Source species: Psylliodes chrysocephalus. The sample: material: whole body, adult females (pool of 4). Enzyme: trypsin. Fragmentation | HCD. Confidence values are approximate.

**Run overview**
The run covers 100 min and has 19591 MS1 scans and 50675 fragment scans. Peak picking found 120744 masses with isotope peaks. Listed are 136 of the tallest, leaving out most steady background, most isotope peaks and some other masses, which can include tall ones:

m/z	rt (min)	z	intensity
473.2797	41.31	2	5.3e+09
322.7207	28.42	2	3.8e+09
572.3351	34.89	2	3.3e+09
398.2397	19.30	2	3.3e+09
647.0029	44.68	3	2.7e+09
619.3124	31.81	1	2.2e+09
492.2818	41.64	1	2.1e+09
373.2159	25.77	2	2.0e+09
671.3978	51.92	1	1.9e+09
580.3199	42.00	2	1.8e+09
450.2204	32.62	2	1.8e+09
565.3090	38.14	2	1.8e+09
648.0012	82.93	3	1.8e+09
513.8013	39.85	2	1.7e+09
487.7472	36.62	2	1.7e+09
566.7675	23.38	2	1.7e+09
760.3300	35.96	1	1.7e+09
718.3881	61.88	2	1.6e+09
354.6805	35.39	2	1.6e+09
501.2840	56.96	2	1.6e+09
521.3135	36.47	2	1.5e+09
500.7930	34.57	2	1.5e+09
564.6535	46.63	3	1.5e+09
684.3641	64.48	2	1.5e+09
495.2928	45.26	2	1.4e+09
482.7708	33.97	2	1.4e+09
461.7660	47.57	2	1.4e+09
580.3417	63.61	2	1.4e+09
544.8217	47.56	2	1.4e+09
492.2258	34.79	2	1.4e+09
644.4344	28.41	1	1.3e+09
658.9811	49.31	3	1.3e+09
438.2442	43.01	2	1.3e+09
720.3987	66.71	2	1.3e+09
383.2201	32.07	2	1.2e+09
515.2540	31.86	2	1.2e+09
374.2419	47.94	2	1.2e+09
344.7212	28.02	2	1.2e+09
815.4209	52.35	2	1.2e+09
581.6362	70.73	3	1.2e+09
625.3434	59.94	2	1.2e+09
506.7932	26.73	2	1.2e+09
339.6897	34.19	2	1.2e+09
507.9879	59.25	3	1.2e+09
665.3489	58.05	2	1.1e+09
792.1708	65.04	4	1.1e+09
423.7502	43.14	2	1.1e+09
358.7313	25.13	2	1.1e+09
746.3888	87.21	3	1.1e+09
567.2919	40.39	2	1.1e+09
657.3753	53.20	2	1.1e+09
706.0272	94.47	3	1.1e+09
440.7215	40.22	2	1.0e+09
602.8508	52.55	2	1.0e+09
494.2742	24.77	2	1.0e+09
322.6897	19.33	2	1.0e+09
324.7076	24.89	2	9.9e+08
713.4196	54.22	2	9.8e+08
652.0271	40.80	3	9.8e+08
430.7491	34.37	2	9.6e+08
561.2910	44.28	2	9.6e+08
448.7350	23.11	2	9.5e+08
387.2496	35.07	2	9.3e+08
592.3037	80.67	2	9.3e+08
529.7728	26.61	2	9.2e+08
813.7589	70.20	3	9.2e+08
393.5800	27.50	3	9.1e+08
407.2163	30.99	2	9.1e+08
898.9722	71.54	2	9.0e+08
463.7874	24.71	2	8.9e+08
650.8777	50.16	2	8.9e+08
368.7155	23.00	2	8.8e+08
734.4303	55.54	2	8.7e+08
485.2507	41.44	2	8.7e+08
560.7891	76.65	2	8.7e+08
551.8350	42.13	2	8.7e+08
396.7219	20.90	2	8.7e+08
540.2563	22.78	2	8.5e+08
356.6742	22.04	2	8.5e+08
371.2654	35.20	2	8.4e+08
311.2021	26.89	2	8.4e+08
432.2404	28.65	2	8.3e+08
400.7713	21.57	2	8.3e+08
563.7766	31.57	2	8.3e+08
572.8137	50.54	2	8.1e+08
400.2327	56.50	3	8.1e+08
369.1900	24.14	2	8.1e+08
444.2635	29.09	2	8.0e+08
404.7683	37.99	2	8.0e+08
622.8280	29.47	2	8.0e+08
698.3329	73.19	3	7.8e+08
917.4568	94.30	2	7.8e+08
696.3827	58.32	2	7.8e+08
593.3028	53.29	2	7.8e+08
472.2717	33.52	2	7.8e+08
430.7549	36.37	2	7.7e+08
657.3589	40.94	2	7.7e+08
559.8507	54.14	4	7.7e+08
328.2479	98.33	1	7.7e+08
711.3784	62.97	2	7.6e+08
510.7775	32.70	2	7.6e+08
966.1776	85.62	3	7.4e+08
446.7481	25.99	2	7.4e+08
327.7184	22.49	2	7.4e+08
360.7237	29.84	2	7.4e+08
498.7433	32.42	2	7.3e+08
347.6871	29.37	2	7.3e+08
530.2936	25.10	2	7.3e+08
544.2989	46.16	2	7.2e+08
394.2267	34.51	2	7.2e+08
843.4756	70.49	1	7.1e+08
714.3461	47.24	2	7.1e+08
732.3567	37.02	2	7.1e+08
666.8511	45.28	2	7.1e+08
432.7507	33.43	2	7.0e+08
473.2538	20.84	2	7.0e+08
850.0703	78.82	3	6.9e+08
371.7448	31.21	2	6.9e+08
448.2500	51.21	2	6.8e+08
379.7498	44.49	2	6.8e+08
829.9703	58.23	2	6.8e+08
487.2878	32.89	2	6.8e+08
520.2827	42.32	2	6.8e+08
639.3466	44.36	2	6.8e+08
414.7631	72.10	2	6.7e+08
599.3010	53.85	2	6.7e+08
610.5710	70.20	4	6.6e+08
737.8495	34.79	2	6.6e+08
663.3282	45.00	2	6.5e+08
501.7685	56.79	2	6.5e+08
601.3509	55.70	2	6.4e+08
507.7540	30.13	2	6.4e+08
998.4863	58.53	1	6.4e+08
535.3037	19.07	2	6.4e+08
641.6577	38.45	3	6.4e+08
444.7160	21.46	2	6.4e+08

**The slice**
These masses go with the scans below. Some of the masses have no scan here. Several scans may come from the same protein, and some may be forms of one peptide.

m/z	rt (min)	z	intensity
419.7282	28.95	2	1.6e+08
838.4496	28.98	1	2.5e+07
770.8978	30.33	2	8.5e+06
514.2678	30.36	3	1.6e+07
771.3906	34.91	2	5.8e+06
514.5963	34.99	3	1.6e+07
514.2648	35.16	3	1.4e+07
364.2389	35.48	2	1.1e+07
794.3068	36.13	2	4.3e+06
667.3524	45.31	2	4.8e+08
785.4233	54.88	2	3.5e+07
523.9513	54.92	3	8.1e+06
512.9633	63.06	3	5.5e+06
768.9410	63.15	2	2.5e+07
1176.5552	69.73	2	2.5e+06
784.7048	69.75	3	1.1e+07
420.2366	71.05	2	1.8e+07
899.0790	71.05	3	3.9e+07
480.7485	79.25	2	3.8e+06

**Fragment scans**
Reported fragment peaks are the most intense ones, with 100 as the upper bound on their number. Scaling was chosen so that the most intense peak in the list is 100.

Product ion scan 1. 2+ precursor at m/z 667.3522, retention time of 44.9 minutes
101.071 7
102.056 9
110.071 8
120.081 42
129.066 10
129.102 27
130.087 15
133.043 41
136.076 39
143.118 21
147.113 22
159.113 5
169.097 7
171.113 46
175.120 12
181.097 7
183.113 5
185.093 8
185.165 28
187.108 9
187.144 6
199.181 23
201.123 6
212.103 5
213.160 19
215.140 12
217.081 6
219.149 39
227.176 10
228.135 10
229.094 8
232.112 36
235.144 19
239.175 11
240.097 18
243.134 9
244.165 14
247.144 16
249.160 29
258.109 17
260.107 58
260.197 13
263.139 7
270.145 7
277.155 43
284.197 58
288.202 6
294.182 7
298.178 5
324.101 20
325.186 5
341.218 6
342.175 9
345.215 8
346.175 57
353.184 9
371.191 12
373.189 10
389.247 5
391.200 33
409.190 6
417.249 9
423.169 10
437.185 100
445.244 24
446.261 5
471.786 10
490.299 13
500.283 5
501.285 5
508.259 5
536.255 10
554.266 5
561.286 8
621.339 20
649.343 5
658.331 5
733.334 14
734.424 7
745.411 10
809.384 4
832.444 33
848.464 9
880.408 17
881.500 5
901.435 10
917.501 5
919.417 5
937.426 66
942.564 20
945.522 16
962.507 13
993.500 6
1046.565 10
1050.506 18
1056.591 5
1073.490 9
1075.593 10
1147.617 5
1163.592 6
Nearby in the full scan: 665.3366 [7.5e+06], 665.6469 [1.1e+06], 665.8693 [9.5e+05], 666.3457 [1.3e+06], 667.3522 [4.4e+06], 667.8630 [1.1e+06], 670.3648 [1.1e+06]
Fragment annotation:
mz,ion
147.11,y1 +K
244.17,y2 +P
345.22,y3 +T
561.29,y5 +SE
733.33,y7 +GD
880.41,y8 +F
937.43,y9 +G
1050.51,y10 +I
1163.59,y11 +L
171.11,b2 +AV
284.20,b3 +L
129.10,y1-H2O
130.09,y1-NH3
919.42,y9-H2O
143.12,a2
102.06,immonium E
120.08,immonium F
Rank 1: AVLIGFGDSETPK, very high, 99%
From: Peptidase S1 domain-containing protein (PSYICH_LOCUS10365, A0A9P0D016)
Likely interfering peptide: EQLNNLMTTLR, 2+, precursor 666.85. Ions: y1 175.12, b2 258.11, y2 288.20, b3 371.19, y4 490.30, y5 621.34, y6 734.42, y7 848.46, y8 962.51, y9 1075.59

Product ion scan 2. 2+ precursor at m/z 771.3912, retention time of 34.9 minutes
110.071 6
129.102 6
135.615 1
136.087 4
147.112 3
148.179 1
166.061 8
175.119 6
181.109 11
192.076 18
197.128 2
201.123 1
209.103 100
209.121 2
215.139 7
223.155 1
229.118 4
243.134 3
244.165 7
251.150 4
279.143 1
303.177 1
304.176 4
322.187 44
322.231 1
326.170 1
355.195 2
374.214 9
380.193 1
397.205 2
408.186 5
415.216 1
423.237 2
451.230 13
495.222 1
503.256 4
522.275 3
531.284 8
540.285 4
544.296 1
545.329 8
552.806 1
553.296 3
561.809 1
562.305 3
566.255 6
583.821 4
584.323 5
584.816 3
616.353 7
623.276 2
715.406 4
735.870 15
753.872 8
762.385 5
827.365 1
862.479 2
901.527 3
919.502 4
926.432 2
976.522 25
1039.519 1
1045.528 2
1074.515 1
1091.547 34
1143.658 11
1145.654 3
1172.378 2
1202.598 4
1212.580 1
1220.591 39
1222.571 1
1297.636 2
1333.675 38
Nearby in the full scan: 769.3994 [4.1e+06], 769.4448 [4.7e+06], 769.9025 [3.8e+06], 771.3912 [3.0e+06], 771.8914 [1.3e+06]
Fragment annotation:
mz,ion
175.12,y1 +R
303.18,y3 +GA
374.21,y4 +A
503.26,y5 +E
715.41,y7 +VL
862.48,y8 +F
919.50,y9 +G
976.52,y10 +G
1091.55,y11 +N[+0.9840]
1220.59,y12 +E
1333.68,y13 +L
735.87,y14^2 +H
209.10,b2 +AH
322.19,b3 +L
451.23,b4 +E
566.26,b5 +N[+0.9840]
623.28,b6 +G
827.37,b8 +GF
926.43,b9 +V
1039.52,b10 +L
1074.52,y11-NH3
304.18,b3-H2O
1222.57,b12-NH3
181.11,a2
423.24,a4
762.39,parent-H2O^2
215.14,LE-CO internal
223.16,HL-CO internal
243.13,LE internal
251.15,HL internal
380.19,HLE internal
495.22,HLEN[+0.9840] internal
110.07,immonium H
Rank 1: AHLEN[+0.9840]GGFVLEAGAR, very high, 99%
From: Pathogenesis-related protein 5-like (PSYICH_LOCUS6221, A0A9P0CP84)

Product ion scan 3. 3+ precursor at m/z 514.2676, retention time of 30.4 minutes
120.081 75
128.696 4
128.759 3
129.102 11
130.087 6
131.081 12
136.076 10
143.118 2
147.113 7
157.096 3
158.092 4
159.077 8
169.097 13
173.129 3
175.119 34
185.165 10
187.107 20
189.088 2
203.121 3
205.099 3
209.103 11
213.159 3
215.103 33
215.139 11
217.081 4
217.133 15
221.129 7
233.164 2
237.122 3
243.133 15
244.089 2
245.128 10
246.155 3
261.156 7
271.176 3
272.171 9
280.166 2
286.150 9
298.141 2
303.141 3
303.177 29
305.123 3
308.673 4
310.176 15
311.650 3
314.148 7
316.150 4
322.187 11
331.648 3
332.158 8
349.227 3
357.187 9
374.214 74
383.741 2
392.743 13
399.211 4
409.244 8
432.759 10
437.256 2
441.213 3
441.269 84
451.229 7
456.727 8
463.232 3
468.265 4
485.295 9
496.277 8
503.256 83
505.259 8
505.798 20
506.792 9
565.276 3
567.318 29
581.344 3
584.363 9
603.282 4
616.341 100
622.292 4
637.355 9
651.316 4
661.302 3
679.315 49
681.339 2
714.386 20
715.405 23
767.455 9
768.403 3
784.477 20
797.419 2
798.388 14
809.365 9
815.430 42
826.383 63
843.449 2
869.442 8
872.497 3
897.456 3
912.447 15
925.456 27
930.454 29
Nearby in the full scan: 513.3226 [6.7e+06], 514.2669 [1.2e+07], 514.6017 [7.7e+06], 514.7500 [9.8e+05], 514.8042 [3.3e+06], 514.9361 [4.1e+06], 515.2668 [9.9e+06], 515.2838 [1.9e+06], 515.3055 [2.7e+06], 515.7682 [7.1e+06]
Against scan 2, the neutral mass is about 0.99 Da lighter. The peaks in common include that scan's b2, b3, b4, y1, y3, y4, y5 and y7. Shifted by that mass: scan 2's b5 to 565.28, b6 to 622.29, b8 to 826.38, b9 to 925.46.
Fragment annotation:
mz,ion
175.12,y1 +R
246.16,y2 +A
303.18,y3 +G
374.21,y4 +A
503.26,y5 +E
616.34,y6 +L
308.67,y6^2
715.41,y7 +V
209.10,b2 +AH
322.19,b3 +L
451.23,b4 +E
565.28,b5 +N
622.29,b6 +G
311.65,b6^2
679.32,b7 +G
826.38,b8 +F
925.46,b9 +V
463.23,b9^2
158.09,y1-NH3
286.15,y3-NH3
357.19,y4-NH3
303.14,b6-NH3^2
661.30,b7-H2O
331.65,b7-NH3^2
651.32,a7
798.39,a8
897.46,a9
185.17,VL-CO internal
213.16,VL internal
215.14,LE-CO internal
243.13,LE internal
120.08,immonium F
Rank 1: AHLENGGFVLEAGAR, very high, 99%
From: Pathogenesis-related protein 5-like (PSYICH_LOCUS6221, A0A9P0CP84)
Likely interfering peptide: VDTFASVYK, 2+, precursor 515.27. Ions: y1 147.11, b2 215.10, y2 310.18, b3 316.15, y3 409.24, y4 496.28, y6 714.39, y7 815.43, y8 930.45

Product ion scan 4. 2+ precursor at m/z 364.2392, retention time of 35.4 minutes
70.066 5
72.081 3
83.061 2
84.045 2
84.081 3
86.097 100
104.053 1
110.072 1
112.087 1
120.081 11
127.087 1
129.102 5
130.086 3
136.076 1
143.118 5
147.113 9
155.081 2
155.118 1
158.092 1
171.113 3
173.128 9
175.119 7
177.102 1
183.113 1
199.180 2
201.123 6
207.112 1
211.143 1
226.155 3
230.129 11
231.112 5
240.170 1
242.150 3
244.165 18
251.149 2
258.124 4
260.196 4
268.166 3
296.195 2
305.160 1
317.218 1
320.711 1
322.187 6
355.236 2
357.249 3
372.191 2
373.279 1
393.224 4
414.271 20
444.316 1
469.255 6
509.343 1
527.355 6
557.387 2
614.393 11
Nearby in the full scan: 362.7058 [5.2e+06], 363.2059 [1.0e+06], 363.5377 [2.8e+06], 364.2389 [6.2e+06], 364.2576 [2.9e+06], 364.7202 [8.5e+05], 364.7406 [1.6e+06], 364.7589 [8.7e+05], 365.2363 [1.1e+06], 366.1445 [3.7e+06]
Fragment annotation:
mz,ion
147.11,y1 +K
260.20,y2 +I
317.22,y3 +G
414.27,y4 +P
527.36,y5 +L
614.39,y6 +S
201.12,b2 +LS
129.10,y1-H2O
130.09,y1-NH3
183.11,b2-H2O
296.20,b3-H2O
173.13,a2
355.24,parent-H2O^2
127.09,PG-CO internal
143.12,GI-CO internal
155.08,PG internal
171.11,GI internal
211.14,LP internal
268.17,LPG internal
70.07,immonium P
84.08,immonium K-NH3
86.10,immonium L/I
Rank 1: LSLPGIK, high, 95%
From: Eukaryotic translation initiation factor 3 subunit D (PSYICH_LOCUS6663, A0A9P0CMT1)

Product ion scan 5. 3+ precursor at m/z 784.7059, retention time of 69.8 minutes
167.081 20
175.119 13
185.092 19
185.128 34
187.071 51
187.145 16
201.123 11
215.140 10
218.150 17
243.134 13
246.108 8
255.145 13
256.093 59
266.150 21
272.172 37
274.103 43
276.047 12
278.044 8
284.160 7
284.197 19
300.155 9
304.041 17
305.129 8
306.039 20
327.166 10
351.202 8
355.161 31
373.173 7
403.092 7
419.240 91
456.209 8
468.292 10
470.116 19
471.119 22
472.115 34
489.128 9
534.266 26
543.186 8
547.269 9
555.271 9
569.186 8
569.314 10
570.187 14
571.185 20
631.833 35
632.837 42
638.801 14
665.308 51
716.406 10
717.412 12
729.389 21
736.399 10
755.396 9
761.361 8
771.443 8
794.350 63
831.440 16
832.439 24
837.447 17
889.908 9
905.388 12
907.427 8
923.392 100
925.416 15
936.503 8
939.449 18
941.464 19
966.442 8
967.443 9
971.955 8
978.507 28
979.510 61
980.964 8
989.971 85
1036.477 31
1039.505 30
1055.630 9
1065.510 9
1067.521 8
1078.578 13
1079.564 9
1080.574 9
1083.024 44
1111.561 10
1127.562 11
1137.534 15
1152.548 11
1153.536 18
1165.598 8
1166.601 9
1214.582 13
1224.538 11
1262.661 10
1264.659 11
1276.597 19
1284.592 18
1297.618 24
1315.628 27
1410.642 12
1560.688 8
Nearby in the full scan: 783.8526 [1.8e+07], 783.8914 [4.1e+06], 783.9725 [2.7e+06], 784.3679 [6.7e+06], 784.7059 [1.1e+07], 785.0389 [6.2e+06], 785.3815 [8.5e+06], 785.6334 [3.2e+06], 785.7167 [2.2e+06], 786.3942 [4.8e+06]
Fragment annotation:
mz,ion
175.12,y1 +R
272.17,y2 +P
419.24,y3 +F
534.27,y4 +D
665.31,y5 +M
794.35,y6 +E
923.39,y7 +E
1036.48,y8 +I
1137.53,y9 +T
1410.64,y11 +WS
889.91,y14^2 +RPD
939.45,y15^2 +V
989.97,y16^2 +T
1039.51,y17^2 +V
1083.02,y18^2 +S
187.07,b2 +DA
274.10,b3 +S
373.17,b4 +V
729.39,b7 +TVR
941.46,b9 +PD
1214.58,b11 +WS
1315.63,b12 +T
255.15,y2-NH3
905.39,y7-H2O
980.96,y16-H2O^2
256.09,b3-H2O
355.16,b4-H2O
456.21,b5-H2O
1297.62,b12-H2O
246.11,a3
187.15,TI-CO internal
201.12,VT internal
215.14,TI internal
243.13,IE internal
555.27,RPDW internal
Rank 1: DASVTVRPDWSTIEEMDFPR via the M+1 peak, very high, 99%
From: Eukaryotic translation initiation factor 3 subunit D (PSYICH_LOCUS6663, A0A9P0CMT1)

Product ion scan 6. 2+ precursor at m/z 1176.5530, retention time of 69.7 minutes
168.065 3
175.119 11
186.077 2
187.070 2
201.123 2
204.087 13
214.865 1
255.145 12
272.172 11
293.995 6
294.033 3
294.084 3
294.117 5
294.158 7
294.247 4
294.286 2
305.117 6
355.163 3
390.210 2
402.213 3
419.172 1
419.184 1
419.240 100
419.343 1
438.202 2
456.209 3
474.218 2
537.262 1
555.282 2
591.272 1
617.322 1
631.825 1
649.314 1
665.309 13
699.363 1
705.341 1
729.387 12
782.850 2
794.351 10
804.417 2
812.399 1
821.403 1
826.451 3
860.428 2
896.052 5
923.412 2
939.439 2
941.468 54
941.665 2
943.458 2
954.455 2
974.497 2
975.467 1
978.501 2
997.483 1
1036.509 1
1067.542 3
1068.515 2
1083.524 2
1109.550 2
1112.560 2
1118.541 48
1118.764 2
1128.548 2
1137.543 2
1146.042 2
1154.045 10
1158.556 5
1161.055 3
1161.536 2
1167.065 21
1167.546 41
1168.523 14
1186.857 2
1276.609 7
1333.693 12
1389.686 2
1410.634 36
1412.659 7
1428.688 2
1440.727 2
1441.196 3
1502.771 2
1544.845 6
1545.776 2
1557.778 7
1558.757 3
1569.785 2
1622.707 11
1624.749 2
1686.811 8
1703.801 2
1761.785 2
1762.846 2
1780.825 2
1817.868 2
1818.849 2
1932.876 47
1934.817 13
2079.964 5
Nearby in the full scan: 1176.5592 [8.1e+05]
Fragment annotation:
mz,ion
175.12,y1 +R
272.17,y2 +P
419.24,y3 +F
665.31,y5 +MD
794.35,y6 +E
1137.54,y9 +TIE
1410.63,y11 +WS
1622.71,y13 +PD
939.44,y15^2 +VR
1118.54,y19^2
187.07,b2 +DA
474.22,b5 +SVT
729.39,b7 +VR
826.45,b8 +P
941.47,b9 +D
1428.69,b13
1557.78,b14 +E
1686.81,b15 +E
1817.87,b16 +M
1932.88,b17 +D
2079.96,b18 +F
255.15,y2-NH3
402.21,y3-NH3
1761.79,y14-NH3
355.16,b4-H2O
456.21,b5-H2O
555.28,b6-H2O
1109.55,b10-H2O
649.31,b12-H2O^2
1167.07,parent-H2O^2
1167.55,parent-NH3^2
201.12,VT internal
Rank 1: DASVTVRPDWSTIEEMDFPR via the M+1 peak, very high, 99%
From: Eukaryotic translation initiation factor 3 subunit D (PSYICH_LOCUS6663, A0A9P0CMT1)

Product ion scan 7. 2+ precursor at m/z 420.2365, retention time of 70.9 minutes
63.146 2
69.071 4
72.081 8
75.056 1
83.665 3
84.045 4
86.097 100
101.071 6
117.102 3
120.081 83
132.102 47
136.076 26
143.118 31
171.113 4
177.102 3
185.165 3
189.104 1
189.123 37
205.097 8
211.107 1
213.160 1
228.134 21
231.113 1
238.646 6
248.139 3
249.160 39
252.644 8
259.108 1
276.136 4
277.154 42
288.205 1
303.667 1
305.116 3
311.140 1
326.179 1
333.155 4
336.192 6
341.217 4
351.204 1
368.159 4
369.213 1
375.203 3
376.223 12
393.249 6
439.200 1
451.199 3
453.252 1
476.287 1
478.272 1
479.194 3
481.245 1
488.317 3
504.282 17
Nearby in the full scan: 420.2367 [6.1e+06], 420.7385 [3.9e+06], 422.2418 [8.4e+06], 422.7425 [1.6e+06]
Fragment annotation:
mz,ion
132.10,y1 +I
189.12,y2 +G
336.19,y3 +F
277.15,b2 +YI
376.22,b3 +V
504.28,b4 +Q
171.11,y2-H2O
249.16,a2
476.29,a4
177.10,FG-CO internal
185.17,IV-CO internal
205.10,FG internal
213.16,IV internal
228.13,VQ internal
248.14,QF-CO internal
276.14,QF internal
333.16,QFG internal
341.22,IVQ internal
375.20,VQF internal
72.08,immonium V
84.05,immonium Q-NH3
86.10,immonium L/I
101.07,immonium Q
120.08,immonium F
136.08,immonium Y
Rank 1: YIVQFGI, high, 95%
From: Pathogenesis-related protein 5-like (PSYICH_LOCUS6221, A0A9P0CP84)

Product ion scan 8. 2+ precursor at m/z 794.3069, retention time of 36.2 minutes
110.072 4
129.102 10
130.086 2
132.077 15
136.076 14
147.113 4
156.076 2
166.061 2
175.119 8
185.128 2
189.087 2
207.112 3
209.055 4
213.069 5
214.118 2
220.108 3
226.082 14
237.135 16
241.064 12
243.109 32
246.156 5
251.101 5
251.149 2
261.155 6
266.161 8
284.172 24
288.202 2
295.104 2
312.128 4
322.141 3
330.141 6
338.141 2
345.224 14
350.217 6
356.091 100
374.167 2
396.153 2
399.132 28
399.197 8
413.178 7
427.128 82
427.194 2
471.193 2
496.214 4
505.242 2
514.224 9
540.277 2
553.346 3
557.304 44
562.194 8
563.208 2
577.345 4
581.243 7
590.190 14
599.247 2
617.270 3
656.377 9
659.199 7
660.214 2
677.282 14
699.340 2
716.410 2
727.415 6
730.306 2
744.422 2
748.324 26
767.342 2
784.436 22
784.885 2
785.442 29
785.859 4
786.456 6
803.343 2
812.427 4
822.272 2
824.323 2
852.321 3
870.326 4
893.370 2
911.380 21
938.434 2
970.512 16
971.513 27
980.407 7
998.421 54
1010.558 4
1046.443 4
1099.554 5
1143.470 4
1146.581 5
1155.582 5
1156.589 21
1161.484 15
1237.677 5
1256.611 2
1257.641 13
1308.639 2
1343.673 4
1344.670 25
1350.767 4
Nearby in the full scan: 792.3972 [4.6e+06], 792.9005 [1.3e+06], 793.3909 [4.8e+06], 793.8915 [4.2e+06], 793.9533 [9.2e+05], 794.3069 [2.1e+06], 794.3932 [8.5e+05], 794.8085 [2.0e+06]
Fragment annotation:
mz,ion
147.11,y1 +K
284.17,y2 +H
399.20,y3 +D
514.22,y4 +D
677.28,y5 +Y
748.32,y6 +A
911.38,y7 +Y
998.42,y8 +S
1161.48,y9 +Y
581.24,y9^2
241.06,b2 +C[+39.9949]P
356.09,b3 +D
427.13,b4 +A
590.19,b5 +Y
129.10,y1-H2O
130.09,y1-NH3
266.16,y2-H2O
496.21,y4-H2O
730.31,y6-H2O
893.37,y7-H2O
980.41,y8-H2O
1143.47,y9-H2O
822.27,b7-H2O
213.07,a2
399.13,a4
562.19,a5
251.10,YS internal
322.14,AYS internal
110.07,immonium H
136.08,immonium Y
Rank 1: C[+39.9949]PDAYSYAYDDHK, moderate, 75%
From: Pathogenesis-related protein 5-like (PSYICH_LOCUS6221, A0A9P0CP84), if the peptide is right

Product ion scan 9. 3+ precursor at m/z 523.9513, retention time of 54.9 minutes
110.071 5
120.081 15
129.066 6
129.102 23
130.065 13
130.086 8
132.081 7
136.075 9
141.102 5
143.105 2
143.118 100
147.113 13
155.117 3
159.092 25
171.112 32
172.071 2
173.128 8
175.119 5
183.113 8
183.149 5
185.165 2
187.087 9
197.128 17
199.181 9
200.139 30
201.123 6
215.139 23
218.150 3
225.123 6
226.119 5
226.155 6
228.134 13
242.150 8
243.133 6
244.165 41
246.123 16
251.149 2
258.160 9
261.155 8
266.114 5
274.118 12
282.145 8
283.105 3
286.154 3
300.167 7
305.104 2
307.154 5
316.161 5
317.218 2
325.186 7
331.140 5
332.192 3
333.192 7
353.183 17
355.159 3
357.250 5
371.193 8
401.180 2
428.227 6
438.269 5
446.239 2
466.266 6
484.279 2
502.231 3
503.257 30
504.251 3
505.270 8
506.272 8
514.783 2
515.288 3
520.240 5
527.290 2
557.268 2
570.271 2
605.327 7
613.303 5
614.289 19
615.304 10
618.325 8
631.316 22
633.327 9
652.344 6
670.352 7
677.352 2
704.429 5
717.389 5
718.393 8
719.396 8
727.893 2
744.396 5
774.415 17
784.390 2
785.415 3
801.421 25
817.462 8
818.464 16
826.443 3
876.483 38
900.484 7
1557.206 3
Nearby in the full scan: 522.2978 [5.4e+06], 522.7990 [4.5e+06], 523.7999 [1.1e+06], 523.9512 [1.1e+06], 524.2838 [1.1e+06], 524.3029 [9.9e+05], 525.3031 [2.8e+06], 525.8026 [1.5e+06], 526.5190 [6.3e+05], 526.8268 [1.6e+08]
Fragment annotation:
mz,ion
147.11,y1 +K
261.16,y2 +N
332.19,y3 +A
446.24,y4 +N
503.26,y5 +G
631.32,y6 +Q
316.16,y6^2
744.40,y7 +I
801.42,y8 +G
900.48,y9 +V
243.13,b2 +EI
371.19,b4 +GA
484.28,b5 +I
670.35,b6 +W
826.44,b8 +VG
129.10,y1-H2O
130.09,y1-NH3
428.23,y4-H2O
614.29,y6-NH3
784.39,y8-NH3
225.12,b2-H2O
282.15,b3-H2O
353.18,b4-H2O
466.27,b5-H2O
652.34,b6-H2O
215.14,a2
242.15,IGA internal
159.09,immonium W
Rank 1: EIGAIWVGIQGNANK, very high, 99%
From: Pathogenesis-related protein 5-like (PSYICH_LOCUS6221, A0A9P0CP84)

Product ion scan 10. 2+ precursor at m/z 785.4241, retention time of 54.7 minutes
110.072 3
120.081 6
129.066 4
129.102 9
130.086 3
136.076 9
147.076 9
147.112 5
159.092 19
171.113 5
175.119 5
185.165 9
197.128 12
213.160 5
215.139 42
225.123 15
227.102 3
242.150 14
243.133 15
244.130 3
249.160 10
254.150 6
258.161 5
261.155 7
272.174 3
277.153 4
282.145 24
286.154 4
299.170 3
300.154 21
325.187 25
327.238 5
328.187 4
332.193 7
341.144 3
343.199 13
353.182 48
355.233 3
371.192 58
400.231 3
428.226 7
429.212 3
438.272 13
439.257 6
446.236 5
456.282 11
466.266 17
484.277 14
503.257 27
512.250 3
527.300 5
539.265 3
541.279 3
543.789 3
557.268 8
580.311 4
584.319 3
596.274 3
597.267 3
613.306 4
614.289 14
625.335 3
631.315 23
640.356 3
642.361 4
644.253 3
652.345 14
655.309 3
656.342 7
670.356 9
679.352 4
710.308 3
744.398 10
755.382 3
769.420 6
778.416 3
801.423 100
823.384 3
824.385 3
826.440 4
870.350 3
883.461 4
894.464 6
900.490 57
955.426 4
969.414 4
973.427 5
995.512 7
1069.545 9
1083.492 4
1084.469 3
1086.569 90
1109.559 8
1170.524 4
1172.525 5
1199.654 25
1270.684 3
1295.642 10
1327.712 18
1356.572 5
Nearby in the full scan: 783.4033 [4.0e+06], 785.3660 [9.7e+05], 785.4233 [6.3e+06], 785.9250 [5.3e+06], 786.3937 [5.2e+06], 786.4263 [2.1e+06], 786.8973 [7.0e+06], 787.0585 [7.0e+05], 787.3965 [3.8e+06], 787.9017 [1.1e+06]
Same neutral mass as scan 9, in a different charge state and at about the same time. Recurring here: scan 9's y2, y3, y4, y5, y6, y7, y8 and y9.
Fragment annotation:
mz,ion
147.11,y1 +K
261.16,y2 +N
332.19,y3 +A
446.24,y4 +N
503.26,y5 +G
631.32,y6 +Q
744.40,y7 +I
801.42,y8 +G
900.49,y9 +V
1086.57,y10 +W
543.79,y10^2
1199.65,y11 +I
1270.68,y12 +A
1327.71,y13 +G
243.13,b2 +EI
300.15,b3 +G
371.19,b4 +A
484.28,b5 +I
670.36,b6 +W
769.42,b7 +V
826.44,b8 +G
129.10,y1-H2O
130.09,y1-NH3
244.13,y2-NH3
428.23,y4-H2O
429.21,y4-NH3
614.29,y6-NH3
883.46,y9-NH3
1069.55,y10-NH3
225.12,b2-H2O
282.15,b3-H2O
353.18,b4-H2O
466.27,b5-H2O
652.35,b6-H2O
215.14,a2
343.20,a4
456.28,a5
642.36,a6
129.07,GA internal
171.11,IG internal
242.15,IQ internal
258.16,WV-CO internal
286.15,WV internal
299.17,GIQ internal
355.23,IGAI internal
159.09,immonium W
Rank 1: EIGAIWVGIQGNANK, very high, 99%
From: Pathogenesis-related protein 5-like (PSYICH_LOCUS6221, A0A9P0CP84)

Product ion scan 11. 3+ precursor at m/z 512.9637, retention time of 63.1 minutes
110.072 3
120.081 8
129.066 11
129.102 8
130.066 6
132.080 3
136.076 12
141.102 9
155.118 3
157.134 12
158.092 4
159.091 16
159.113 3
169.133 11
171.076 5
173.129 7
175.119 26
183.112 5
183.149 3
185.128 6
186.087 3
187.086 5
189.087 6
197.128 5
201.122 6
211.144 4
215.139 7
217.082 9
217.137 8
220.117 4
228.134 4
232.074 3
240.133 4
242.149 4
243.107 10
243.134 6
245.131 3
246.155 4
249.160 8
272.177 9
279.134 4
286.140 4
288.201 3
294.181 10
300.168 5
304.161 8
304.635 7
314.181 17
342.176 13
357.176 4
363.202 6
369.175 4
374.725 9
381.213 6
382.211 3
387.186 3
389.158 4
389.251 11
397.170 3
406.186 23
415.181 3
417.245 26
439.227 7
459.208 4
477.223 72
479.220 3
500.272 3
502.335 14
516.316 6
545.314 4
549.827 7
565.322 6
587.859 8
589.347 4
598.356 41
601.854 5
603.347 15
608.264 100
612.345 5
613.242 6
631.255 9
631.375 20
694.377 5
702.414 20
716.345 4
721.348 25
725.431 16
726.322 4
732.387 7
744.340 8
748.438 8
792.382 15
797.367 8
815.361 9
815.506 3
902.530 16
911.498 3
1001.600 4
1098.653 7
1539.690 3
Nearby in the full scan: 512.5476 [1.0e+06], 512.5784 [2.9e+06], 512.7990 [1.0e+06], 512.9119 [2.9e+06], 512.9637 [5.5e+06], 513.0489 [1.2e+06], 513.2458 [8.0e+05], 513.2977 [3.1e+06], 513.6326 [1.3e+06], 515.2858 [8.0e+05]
Fragment annotation:
mz,ion
175.12,y1 +R
288.20,y2 +L
389.25,y3 +T
502.34,y4 +I
631.38,y5 +E
702.41,y6 +A
815.51,y7 +L
902.53,y8 +S
1001.60,y9 +V
1098.65,y10 +P
549.83,y10^2
598.36,y11^2 +P
129.07,b2 +GA
186.09,b3 +G
243.11,b4 +G
342.18,b5 +V
439.23,b6 +P
589.35,y11-H2O^2
158.09,a3
314.18,a5
294.18,VPP internal
381.21,PPVS internal
Rank 1: GAGGVPPVSLAEITLR, very high, 99%
From: Pathogenesis-related protein 5-like (PSYICH_LOCUS6221, A0A9P0CP84)

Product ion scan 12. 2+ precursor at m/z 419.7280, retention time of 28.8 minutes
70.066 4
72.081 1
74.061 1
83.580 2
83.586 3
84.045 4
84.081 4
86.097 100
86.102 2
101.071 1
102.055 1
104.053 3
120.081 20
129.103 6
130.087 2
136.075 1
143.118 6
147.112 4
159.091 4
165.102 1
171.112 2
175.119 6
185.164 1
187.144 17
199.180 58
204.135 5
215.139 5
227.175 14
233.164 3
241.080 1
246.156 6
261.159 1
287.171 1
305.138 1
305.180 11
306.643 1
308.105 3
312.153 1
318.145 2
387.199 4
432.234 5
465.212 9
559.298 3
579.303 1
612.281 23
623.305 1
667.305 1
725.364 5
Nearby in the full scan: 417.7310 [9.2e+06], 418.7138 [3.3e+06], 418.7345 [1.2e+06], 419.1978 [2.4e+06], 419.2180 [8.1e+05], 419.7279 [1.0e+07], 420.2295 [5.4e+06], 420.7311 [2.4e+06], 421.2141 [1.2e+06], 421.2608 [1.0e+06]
Fragment annotation:
mz,ion
147.11,y1 +K
204.14,y2 +G
305.18,y3 +T
465.21,y4 +C[+57.0215]
612.28,y5 +F
306.64,y5^2
725.36,y6 +I
227.18,b2 +II
129.10,y1-H2O
130.09,y1-NH3
287.17,y3-H2O
199.18,a2
233.16,IF-CO internal
261.16,IF internal
308.11,FC[+57.0215] internal
74.06,immonium T
84.08,immonium K-NH3
86.10,immonium L/I
120.08,immonium F
Rank 1: IIFC[+57.0215]TGK, very high, 99%
From: 2-oxoglutarate dehydrogenase, mitochondrial (PSYICH_LOCUS9365, A0A9P0GGR4)

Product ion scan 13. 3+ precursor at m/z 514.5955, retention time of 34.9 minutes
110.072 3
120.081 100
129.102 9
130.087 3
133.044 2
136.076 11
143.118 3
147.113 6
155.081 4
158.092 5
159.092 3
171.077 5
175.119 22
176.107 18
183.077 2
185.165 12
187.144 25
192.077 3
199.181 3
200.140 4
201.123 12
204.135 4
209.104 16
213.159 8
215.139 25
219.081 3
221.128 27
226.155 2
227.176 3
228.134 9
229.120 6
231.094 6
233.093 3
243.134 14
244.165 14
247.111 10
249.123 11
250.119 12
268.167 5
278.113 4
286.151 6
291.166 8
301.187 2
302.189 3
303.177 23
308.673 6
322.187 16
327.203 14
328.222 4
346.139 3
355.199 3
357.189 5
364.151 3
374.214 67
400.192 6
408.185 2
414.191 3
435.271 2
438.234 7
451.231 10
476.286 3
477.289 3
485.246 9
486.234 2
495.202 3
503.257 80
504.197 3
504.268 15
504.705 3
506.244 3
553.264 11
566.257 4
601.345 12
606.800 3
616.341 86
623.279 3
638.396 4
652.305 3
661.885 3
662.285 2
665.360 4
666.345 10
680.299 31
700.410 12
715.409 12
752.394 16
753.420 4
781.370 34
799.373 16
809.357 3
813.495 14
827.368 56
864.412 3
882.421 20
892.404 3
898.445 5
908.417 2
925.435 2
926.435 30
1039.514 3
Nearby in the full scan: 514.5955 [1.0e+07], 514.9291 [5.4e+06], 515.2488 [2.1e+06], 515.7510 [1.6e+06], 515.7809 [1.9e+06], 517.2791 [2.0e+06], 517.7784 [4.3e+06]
Same neutral mass as scan 2, in a different charge state and at about the same time. Recurring here: that scan's b8, b9, b10, y1, y3, y4, y5 and y7.
Fragment annotation:
mz,ion
175.12,y1 +R
303.18,y3 +GA
374.21,y4 +A
503.26,y5 +E
616.34,y6 +L
308.67,y6^2
715.41,y7 +V
209.10,b2 +AH
322.19,b3 +L
451.23,b4 +E
566.26,b5 +N[+0.9840]
623.28,b6 +G
680.30,b7 +G
827.37,b8 +F
414.19,b8^2
926.44,b9 +V
1039.51,b10 +L
158.09,y1-NH3
286.15,y3-NH3
357.19,y4-NH3
485.25,y5-H2O
486.23,y5-NH3
662.29,b7-H2O
809.36,b8-H2O
652.31,a7
799.37,a8
898.45,a9
185.17,VL-CO internal
213.16,VL internal
215.14,LE-CO internal
243.13,LE internal
110.07,immonium H
120.08,immonium F
Rank 1: AHLEN[+0.9840]GGFVLEAGAR, very high, 99%
From: Pathogenesis-related protein 5-like (PSYICH_LOCUS6221, A0A9P0CP84)

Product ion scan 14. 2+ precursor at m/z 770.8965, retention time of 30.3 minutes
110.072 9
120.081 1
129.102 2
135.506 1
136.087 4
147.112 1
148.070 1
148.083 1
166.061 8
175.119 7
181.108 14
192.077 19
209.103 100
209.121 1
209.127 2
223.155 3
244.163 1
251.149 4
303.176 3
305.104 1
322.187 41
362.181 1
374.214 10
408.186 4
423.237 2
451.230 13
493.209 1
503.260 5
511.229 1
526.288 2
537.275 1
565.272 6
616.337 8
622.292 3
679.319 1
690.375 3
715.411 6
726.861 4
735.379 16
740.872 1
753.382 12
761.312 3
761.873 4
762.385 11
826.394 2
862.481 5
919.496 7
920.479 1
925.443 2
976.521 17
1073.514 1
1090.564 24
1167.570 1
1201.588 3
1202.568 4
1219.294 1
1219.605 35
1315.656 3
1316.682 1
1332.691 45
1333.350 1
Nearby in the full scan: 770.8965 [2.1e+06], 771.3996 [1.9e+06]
The same neutral mass as scan 3, at another charge and at about the same time. Recurring here: that scan's b8, b9, y1, y3, y4, y5, y6 and y7.
Fragment annotation:
mz,ion
175.12,y1 +R
303.18,y3 +GA
374.21,y4 +A
503.26,y5 +E
616.34,y6 +L
715.41,y7 +V
862.48,y8 +F
919.50,y9 +G
976.52,y10 +G
1090.56,y11 +N
1219.61,y12 +E
1332.69,y13 +L
735.38,y14^2 +H
209.10,b2 +AH
322.19,b3 +L
451.23,b4 +E
565.27,b5 +N
622.29,b6 +G
679.32,b7 +G
826.39,b8 +F
925.44,b9 +V
1167.57,b11 +LE
423.24,y8-NH3^2
537.28,y11-NH3^2
1201.59,y12-H2O
1202.57,y12-NH3
1315.66,y13-NH3
726.86,y14-NH3^2
181.11,a2
762.39,parent-NH3^2
223.16,HL-CO internal
251.15,HL internal
110.07,immonium H
120.08,immonium F
Rank 1: AHLENGGFVLEAGAR, very high, 99%
From: Pathogenesis-related protein 5-like (PSYICH_LOCUS6221, A0A9P0CP84)

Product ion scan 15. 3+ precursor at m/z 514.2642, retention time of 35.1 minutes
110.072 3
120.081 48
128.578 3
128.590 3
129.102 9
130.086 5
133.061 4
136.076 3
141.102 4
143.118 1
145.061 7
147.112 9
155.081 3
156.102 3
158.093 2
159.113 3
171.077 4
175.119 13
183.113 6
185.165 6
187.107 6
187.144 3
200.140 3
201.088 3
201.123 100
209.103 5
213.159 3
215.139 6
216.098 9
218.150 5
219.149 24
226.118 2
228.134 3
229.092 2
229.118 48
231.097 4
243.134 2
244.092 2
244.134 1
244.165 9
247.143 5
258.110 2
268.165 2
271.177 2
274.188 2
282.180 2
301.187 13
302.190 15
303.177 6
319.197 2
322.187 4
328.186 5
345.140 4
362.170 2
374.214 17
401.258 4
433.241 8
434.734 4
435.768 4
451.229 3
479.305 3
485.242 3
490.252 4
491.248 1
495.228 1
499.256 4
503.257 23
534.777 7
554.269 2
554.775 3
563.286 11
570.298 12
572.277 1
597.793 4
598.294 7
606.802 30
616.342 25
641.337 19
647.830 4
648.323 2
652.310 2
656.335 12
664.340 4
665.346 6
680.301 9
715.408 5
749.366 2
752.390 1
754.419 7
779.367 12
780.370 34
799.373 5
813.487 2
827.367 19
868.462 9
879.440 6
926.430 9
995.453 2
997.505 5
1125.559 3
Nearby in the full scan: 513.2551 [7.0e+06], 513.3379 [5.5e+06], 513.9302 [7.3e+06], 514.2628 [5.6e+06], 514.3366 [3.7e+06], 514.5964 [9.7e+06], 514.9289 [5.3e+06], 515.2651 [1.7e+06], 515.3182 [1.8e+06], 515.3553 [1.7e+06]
Same neutral mass as scan 14, at another charge, but 5 min later. The peaks in common include that scan's b3, b4, y1, y3, y4, y5, y6 and y7.
Fragment annotation:
mz,ion
175.12,y1 +R
303.18,y3 +GA
374.21,y4 +A
503.26,y5 +E
616.34,y6 +L
715.41,y7 +V
209.10,b2 +AH
322.19,b3 +L
451.23,b4 +E
226.12,b4^2
648.32,b13^2
158.09,y1-NH3
485.24,y5-H2O
110.07,immonium H
120.08,immonium F
Rank 1: AHLENGGFVLEAGAR, high, 90%
From: Pathogenesis-related protein 5-like (PSYICH_LOCUS6221, A0A9P0CP84)
Likely interfering peptide: DLVSGAENLAHNTAK, 3+, precursor 513.93. Ions: y1 147.11, y2 218.15, b2 229.12, y3 319.20, b3 328.19, y4 433.24, y5 570.30, y6 641.34, y7 754.42, y8 868.46, y9 997.51, y11 1125.56

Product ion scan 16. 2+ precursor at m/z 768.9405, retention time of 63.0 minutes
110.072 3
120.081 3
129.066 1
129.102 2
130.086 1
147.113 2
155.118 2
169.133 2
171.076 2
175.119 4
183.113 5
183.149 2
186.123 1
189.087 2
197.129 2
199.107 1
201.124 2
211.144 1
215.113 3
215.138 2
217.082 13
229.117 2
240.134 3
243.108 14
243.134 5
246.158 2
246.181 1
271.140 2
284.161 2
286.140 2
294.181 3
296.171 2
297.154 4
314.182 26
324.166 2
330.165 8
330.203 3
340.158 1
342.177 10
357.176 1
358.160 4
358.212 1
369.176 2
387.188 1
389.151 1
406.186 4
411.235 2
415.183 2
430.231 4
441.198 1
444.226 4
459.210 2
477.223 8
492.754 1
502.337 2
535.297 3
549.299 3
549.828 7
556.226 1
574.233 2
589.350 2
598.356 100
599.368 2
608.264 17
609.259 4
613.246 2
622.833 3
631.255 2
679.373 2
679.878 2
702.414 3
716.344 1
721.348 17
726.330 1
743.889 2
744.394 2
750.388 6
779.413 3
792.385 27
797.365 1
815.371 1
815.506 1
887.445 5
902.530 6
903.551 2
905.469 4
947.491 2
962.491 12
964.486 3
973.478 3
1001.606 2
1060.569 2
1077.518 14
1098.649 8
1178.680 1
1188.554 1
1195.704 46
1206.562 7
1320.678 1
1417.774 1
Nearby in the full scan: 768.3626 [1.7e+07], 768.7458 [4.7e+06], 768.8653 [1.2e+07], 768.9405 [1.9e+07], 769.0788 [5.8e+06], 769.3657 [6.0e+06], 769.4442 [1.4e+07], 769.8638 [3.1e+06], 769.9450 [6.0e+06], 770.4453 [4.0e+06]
The same neutral mass as scan 11, at another charge and at about the same time. Shared peaks include scan 11's y4, y6, y7, y8, y9, y10, y10^2 and y11^2.
Fragment annotation:
mz,ion
175.12,y1 +R
502.34,y4 +ITL
702.41,y6 +AE
815.51,y7 +L
902.53,y8 +S
1001.61,y9 +V
1098.65,y10 +P
549.83,y10^2
1195.70,y11 +P
598.36,y11^2
129.07,b2 +GA
243.11,b4 +GG
342.18,b5 +V
1178.68,y11-NH3
589.35,y11-H2O^2
324.17,b5-H2O
215.11,a4
314.18,a5
284.16,PVS internal
294.18,VPP internal
Rank 1: GAGGVPPVSLAEITLR, very high, 99%
From: Pathogenesis-related protein 5-like (PSYICH_LOCUS6221, A0A9P0CP84)

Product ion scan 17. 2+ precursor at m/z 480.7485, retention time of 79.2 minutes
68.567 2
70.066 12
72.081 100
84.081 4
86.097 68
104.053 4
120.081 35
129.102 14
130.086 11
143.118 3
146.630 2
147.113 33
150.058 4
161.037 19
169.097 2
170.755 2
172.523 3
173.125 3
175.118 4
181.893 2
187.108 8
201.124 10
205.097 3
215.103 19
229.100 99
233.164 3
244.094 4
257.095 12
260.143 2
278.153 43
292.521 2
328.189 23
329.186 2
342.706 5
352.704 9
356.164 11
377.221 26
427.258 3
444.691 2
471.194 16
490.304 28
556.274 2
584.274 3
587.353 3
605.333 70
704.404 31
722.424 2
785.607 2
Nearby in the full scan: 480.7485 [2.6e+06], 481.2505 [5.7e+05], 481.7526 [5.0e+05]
Fragment annotation:
mz,ion
147.11,y1 +K
278.15,y2 +M
377.22,y3 +V
490.30,y4 +I
605.33,y5 +D
704.40,y6 +V
352.70,y6^2
257.10,b2 +C[+39.9949]I
356.16,b3 +V
471.19,b4 +D
584.27,b5 +I
129.10,y1-H2O
130.09,y1-NH3
260.14,y2-H2O
229.10,a2
187.11,VD-CO internal
215.10,VD internal
328.19,IVD internal
427.26,VDIV internal
72.08,immonium V
84.08,immonium K-NH3
86.10,immonium L/I
104.05,immonium M
Rank 1: C[+39.9949]IVDIVMK, moderate, 75%
From: Eukaryotic translation initiation factor 3 subunit D (PSYICH_LOCUS6663, A0A9P0CMT1), if the peptide is right

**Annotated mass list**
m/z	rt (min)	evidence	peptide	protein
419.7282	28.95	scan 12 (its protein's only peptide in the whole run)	IIFC[+57.0215]TGK	2-oxoglutarate dehydrogenase, mitochondrial (A0A9P0GGR4) (rests on one peptide)
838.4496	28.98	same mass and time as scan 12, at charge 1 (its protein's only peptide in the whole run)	IIFC[+57.0215]TGK	2-oxoglutarate dehydrogenase, mitochondrial (A0A9P0GGR4) (rests on one peptide)
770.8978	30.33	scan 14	AHLENGGFVLEAGAR	Pathogenesis-related protein 5-like (A0A9P0CP84)
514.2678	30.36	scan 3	AHLENGGFVLEAGAR	Pathogenesis-related protein 5-like (A0A9P0CP84)
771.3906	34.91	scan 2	AHLEN[+0.9840]GGFVLEAGAR	Pathogenesis-related protein 5-like (A0A9P0CP84)
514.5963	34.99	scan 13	AHLEN[+0.9840]GGFVLEAGAR	Pathogenesis-related protein 5-like (A0A9P0CP84)
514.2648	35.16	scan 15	AHLENGGFVLEAGAR	Pathogenesis-related protein 5-like (A0A9P0CP84)
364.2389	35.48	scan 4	LSLPGIK	Eukaryotic translation initiation factor 3 subunit D (A0A9P0CMT1)
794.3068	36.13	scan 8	C[+39.9949]PDAYSYAYDDHK (uncertain)	Pathogenesis-related protein 5-like (A0A9P0CP84), if the peptide is right
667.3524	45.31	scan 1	AVLIGFGDSETPK	Peptidase S1 domain-containing protein (A0A9P0D016)
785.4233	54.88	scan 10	EIGAIWVGIQGNANK	Pathogenesis-related protein 5-like (A0A9P0CP84)
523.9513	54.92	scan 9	EIGAIWVGIQGNANK	Pathogenesis-related protein 5-like (A0A9P0CP84)
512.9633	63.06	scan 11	GAGGVPPVSLAEITLR	Pathogenesis-related protein 5-like (A0A9P0CP84)
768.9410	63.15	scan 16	GAGGVPPVSLAEITLR	Pathogenesis-related protein 5-like (A0A9P0CP84)
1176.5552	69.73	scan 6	DASVTVRPDWSTIEEMDFPR via the M+1 peak	Eukaryotic translation initiation factor 3 subunit D (A0A9P0CMT1)
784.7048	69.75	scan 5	DASVTVRPDWSTIEEMDFPR via the M+1 peak	Eukaryotic translation initiation factor 3 subunit D (A0A9P0CMT1)
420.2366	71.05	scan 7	YIVQFGI	Pathogenesis-related protein 5-like (A0A9P0CP84)
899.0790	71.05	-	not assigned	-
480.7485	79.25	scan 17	C[+39.9949]IVDIVMK (uncertain)	Eukaryotic translation initiation factor 3 subunit D (A0A9P0CMT1), if the peptide is right

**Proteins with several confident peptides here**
- Scans 2, 3, 7, 9, 10, 11, 13, 14, 15 and 16: 4 peptides of Pathogenesis-related protein 5-like (PSYICH_LOCUS6221, A0A9P0CP84). These scans cover residues 30-59, 98-113 and 240-246 of its 246 residues. Scan 8 may belong here too.
- Scans 4, 5 and 6: 2 peptides of Eukaryotic translation initiation factor 3 subunit D (PSYICH_LOCUS6663, A0A9P0CMT1). These scans cover residues 161-180 and 184-190 of its 560 residues. Scan 17 may belong here too.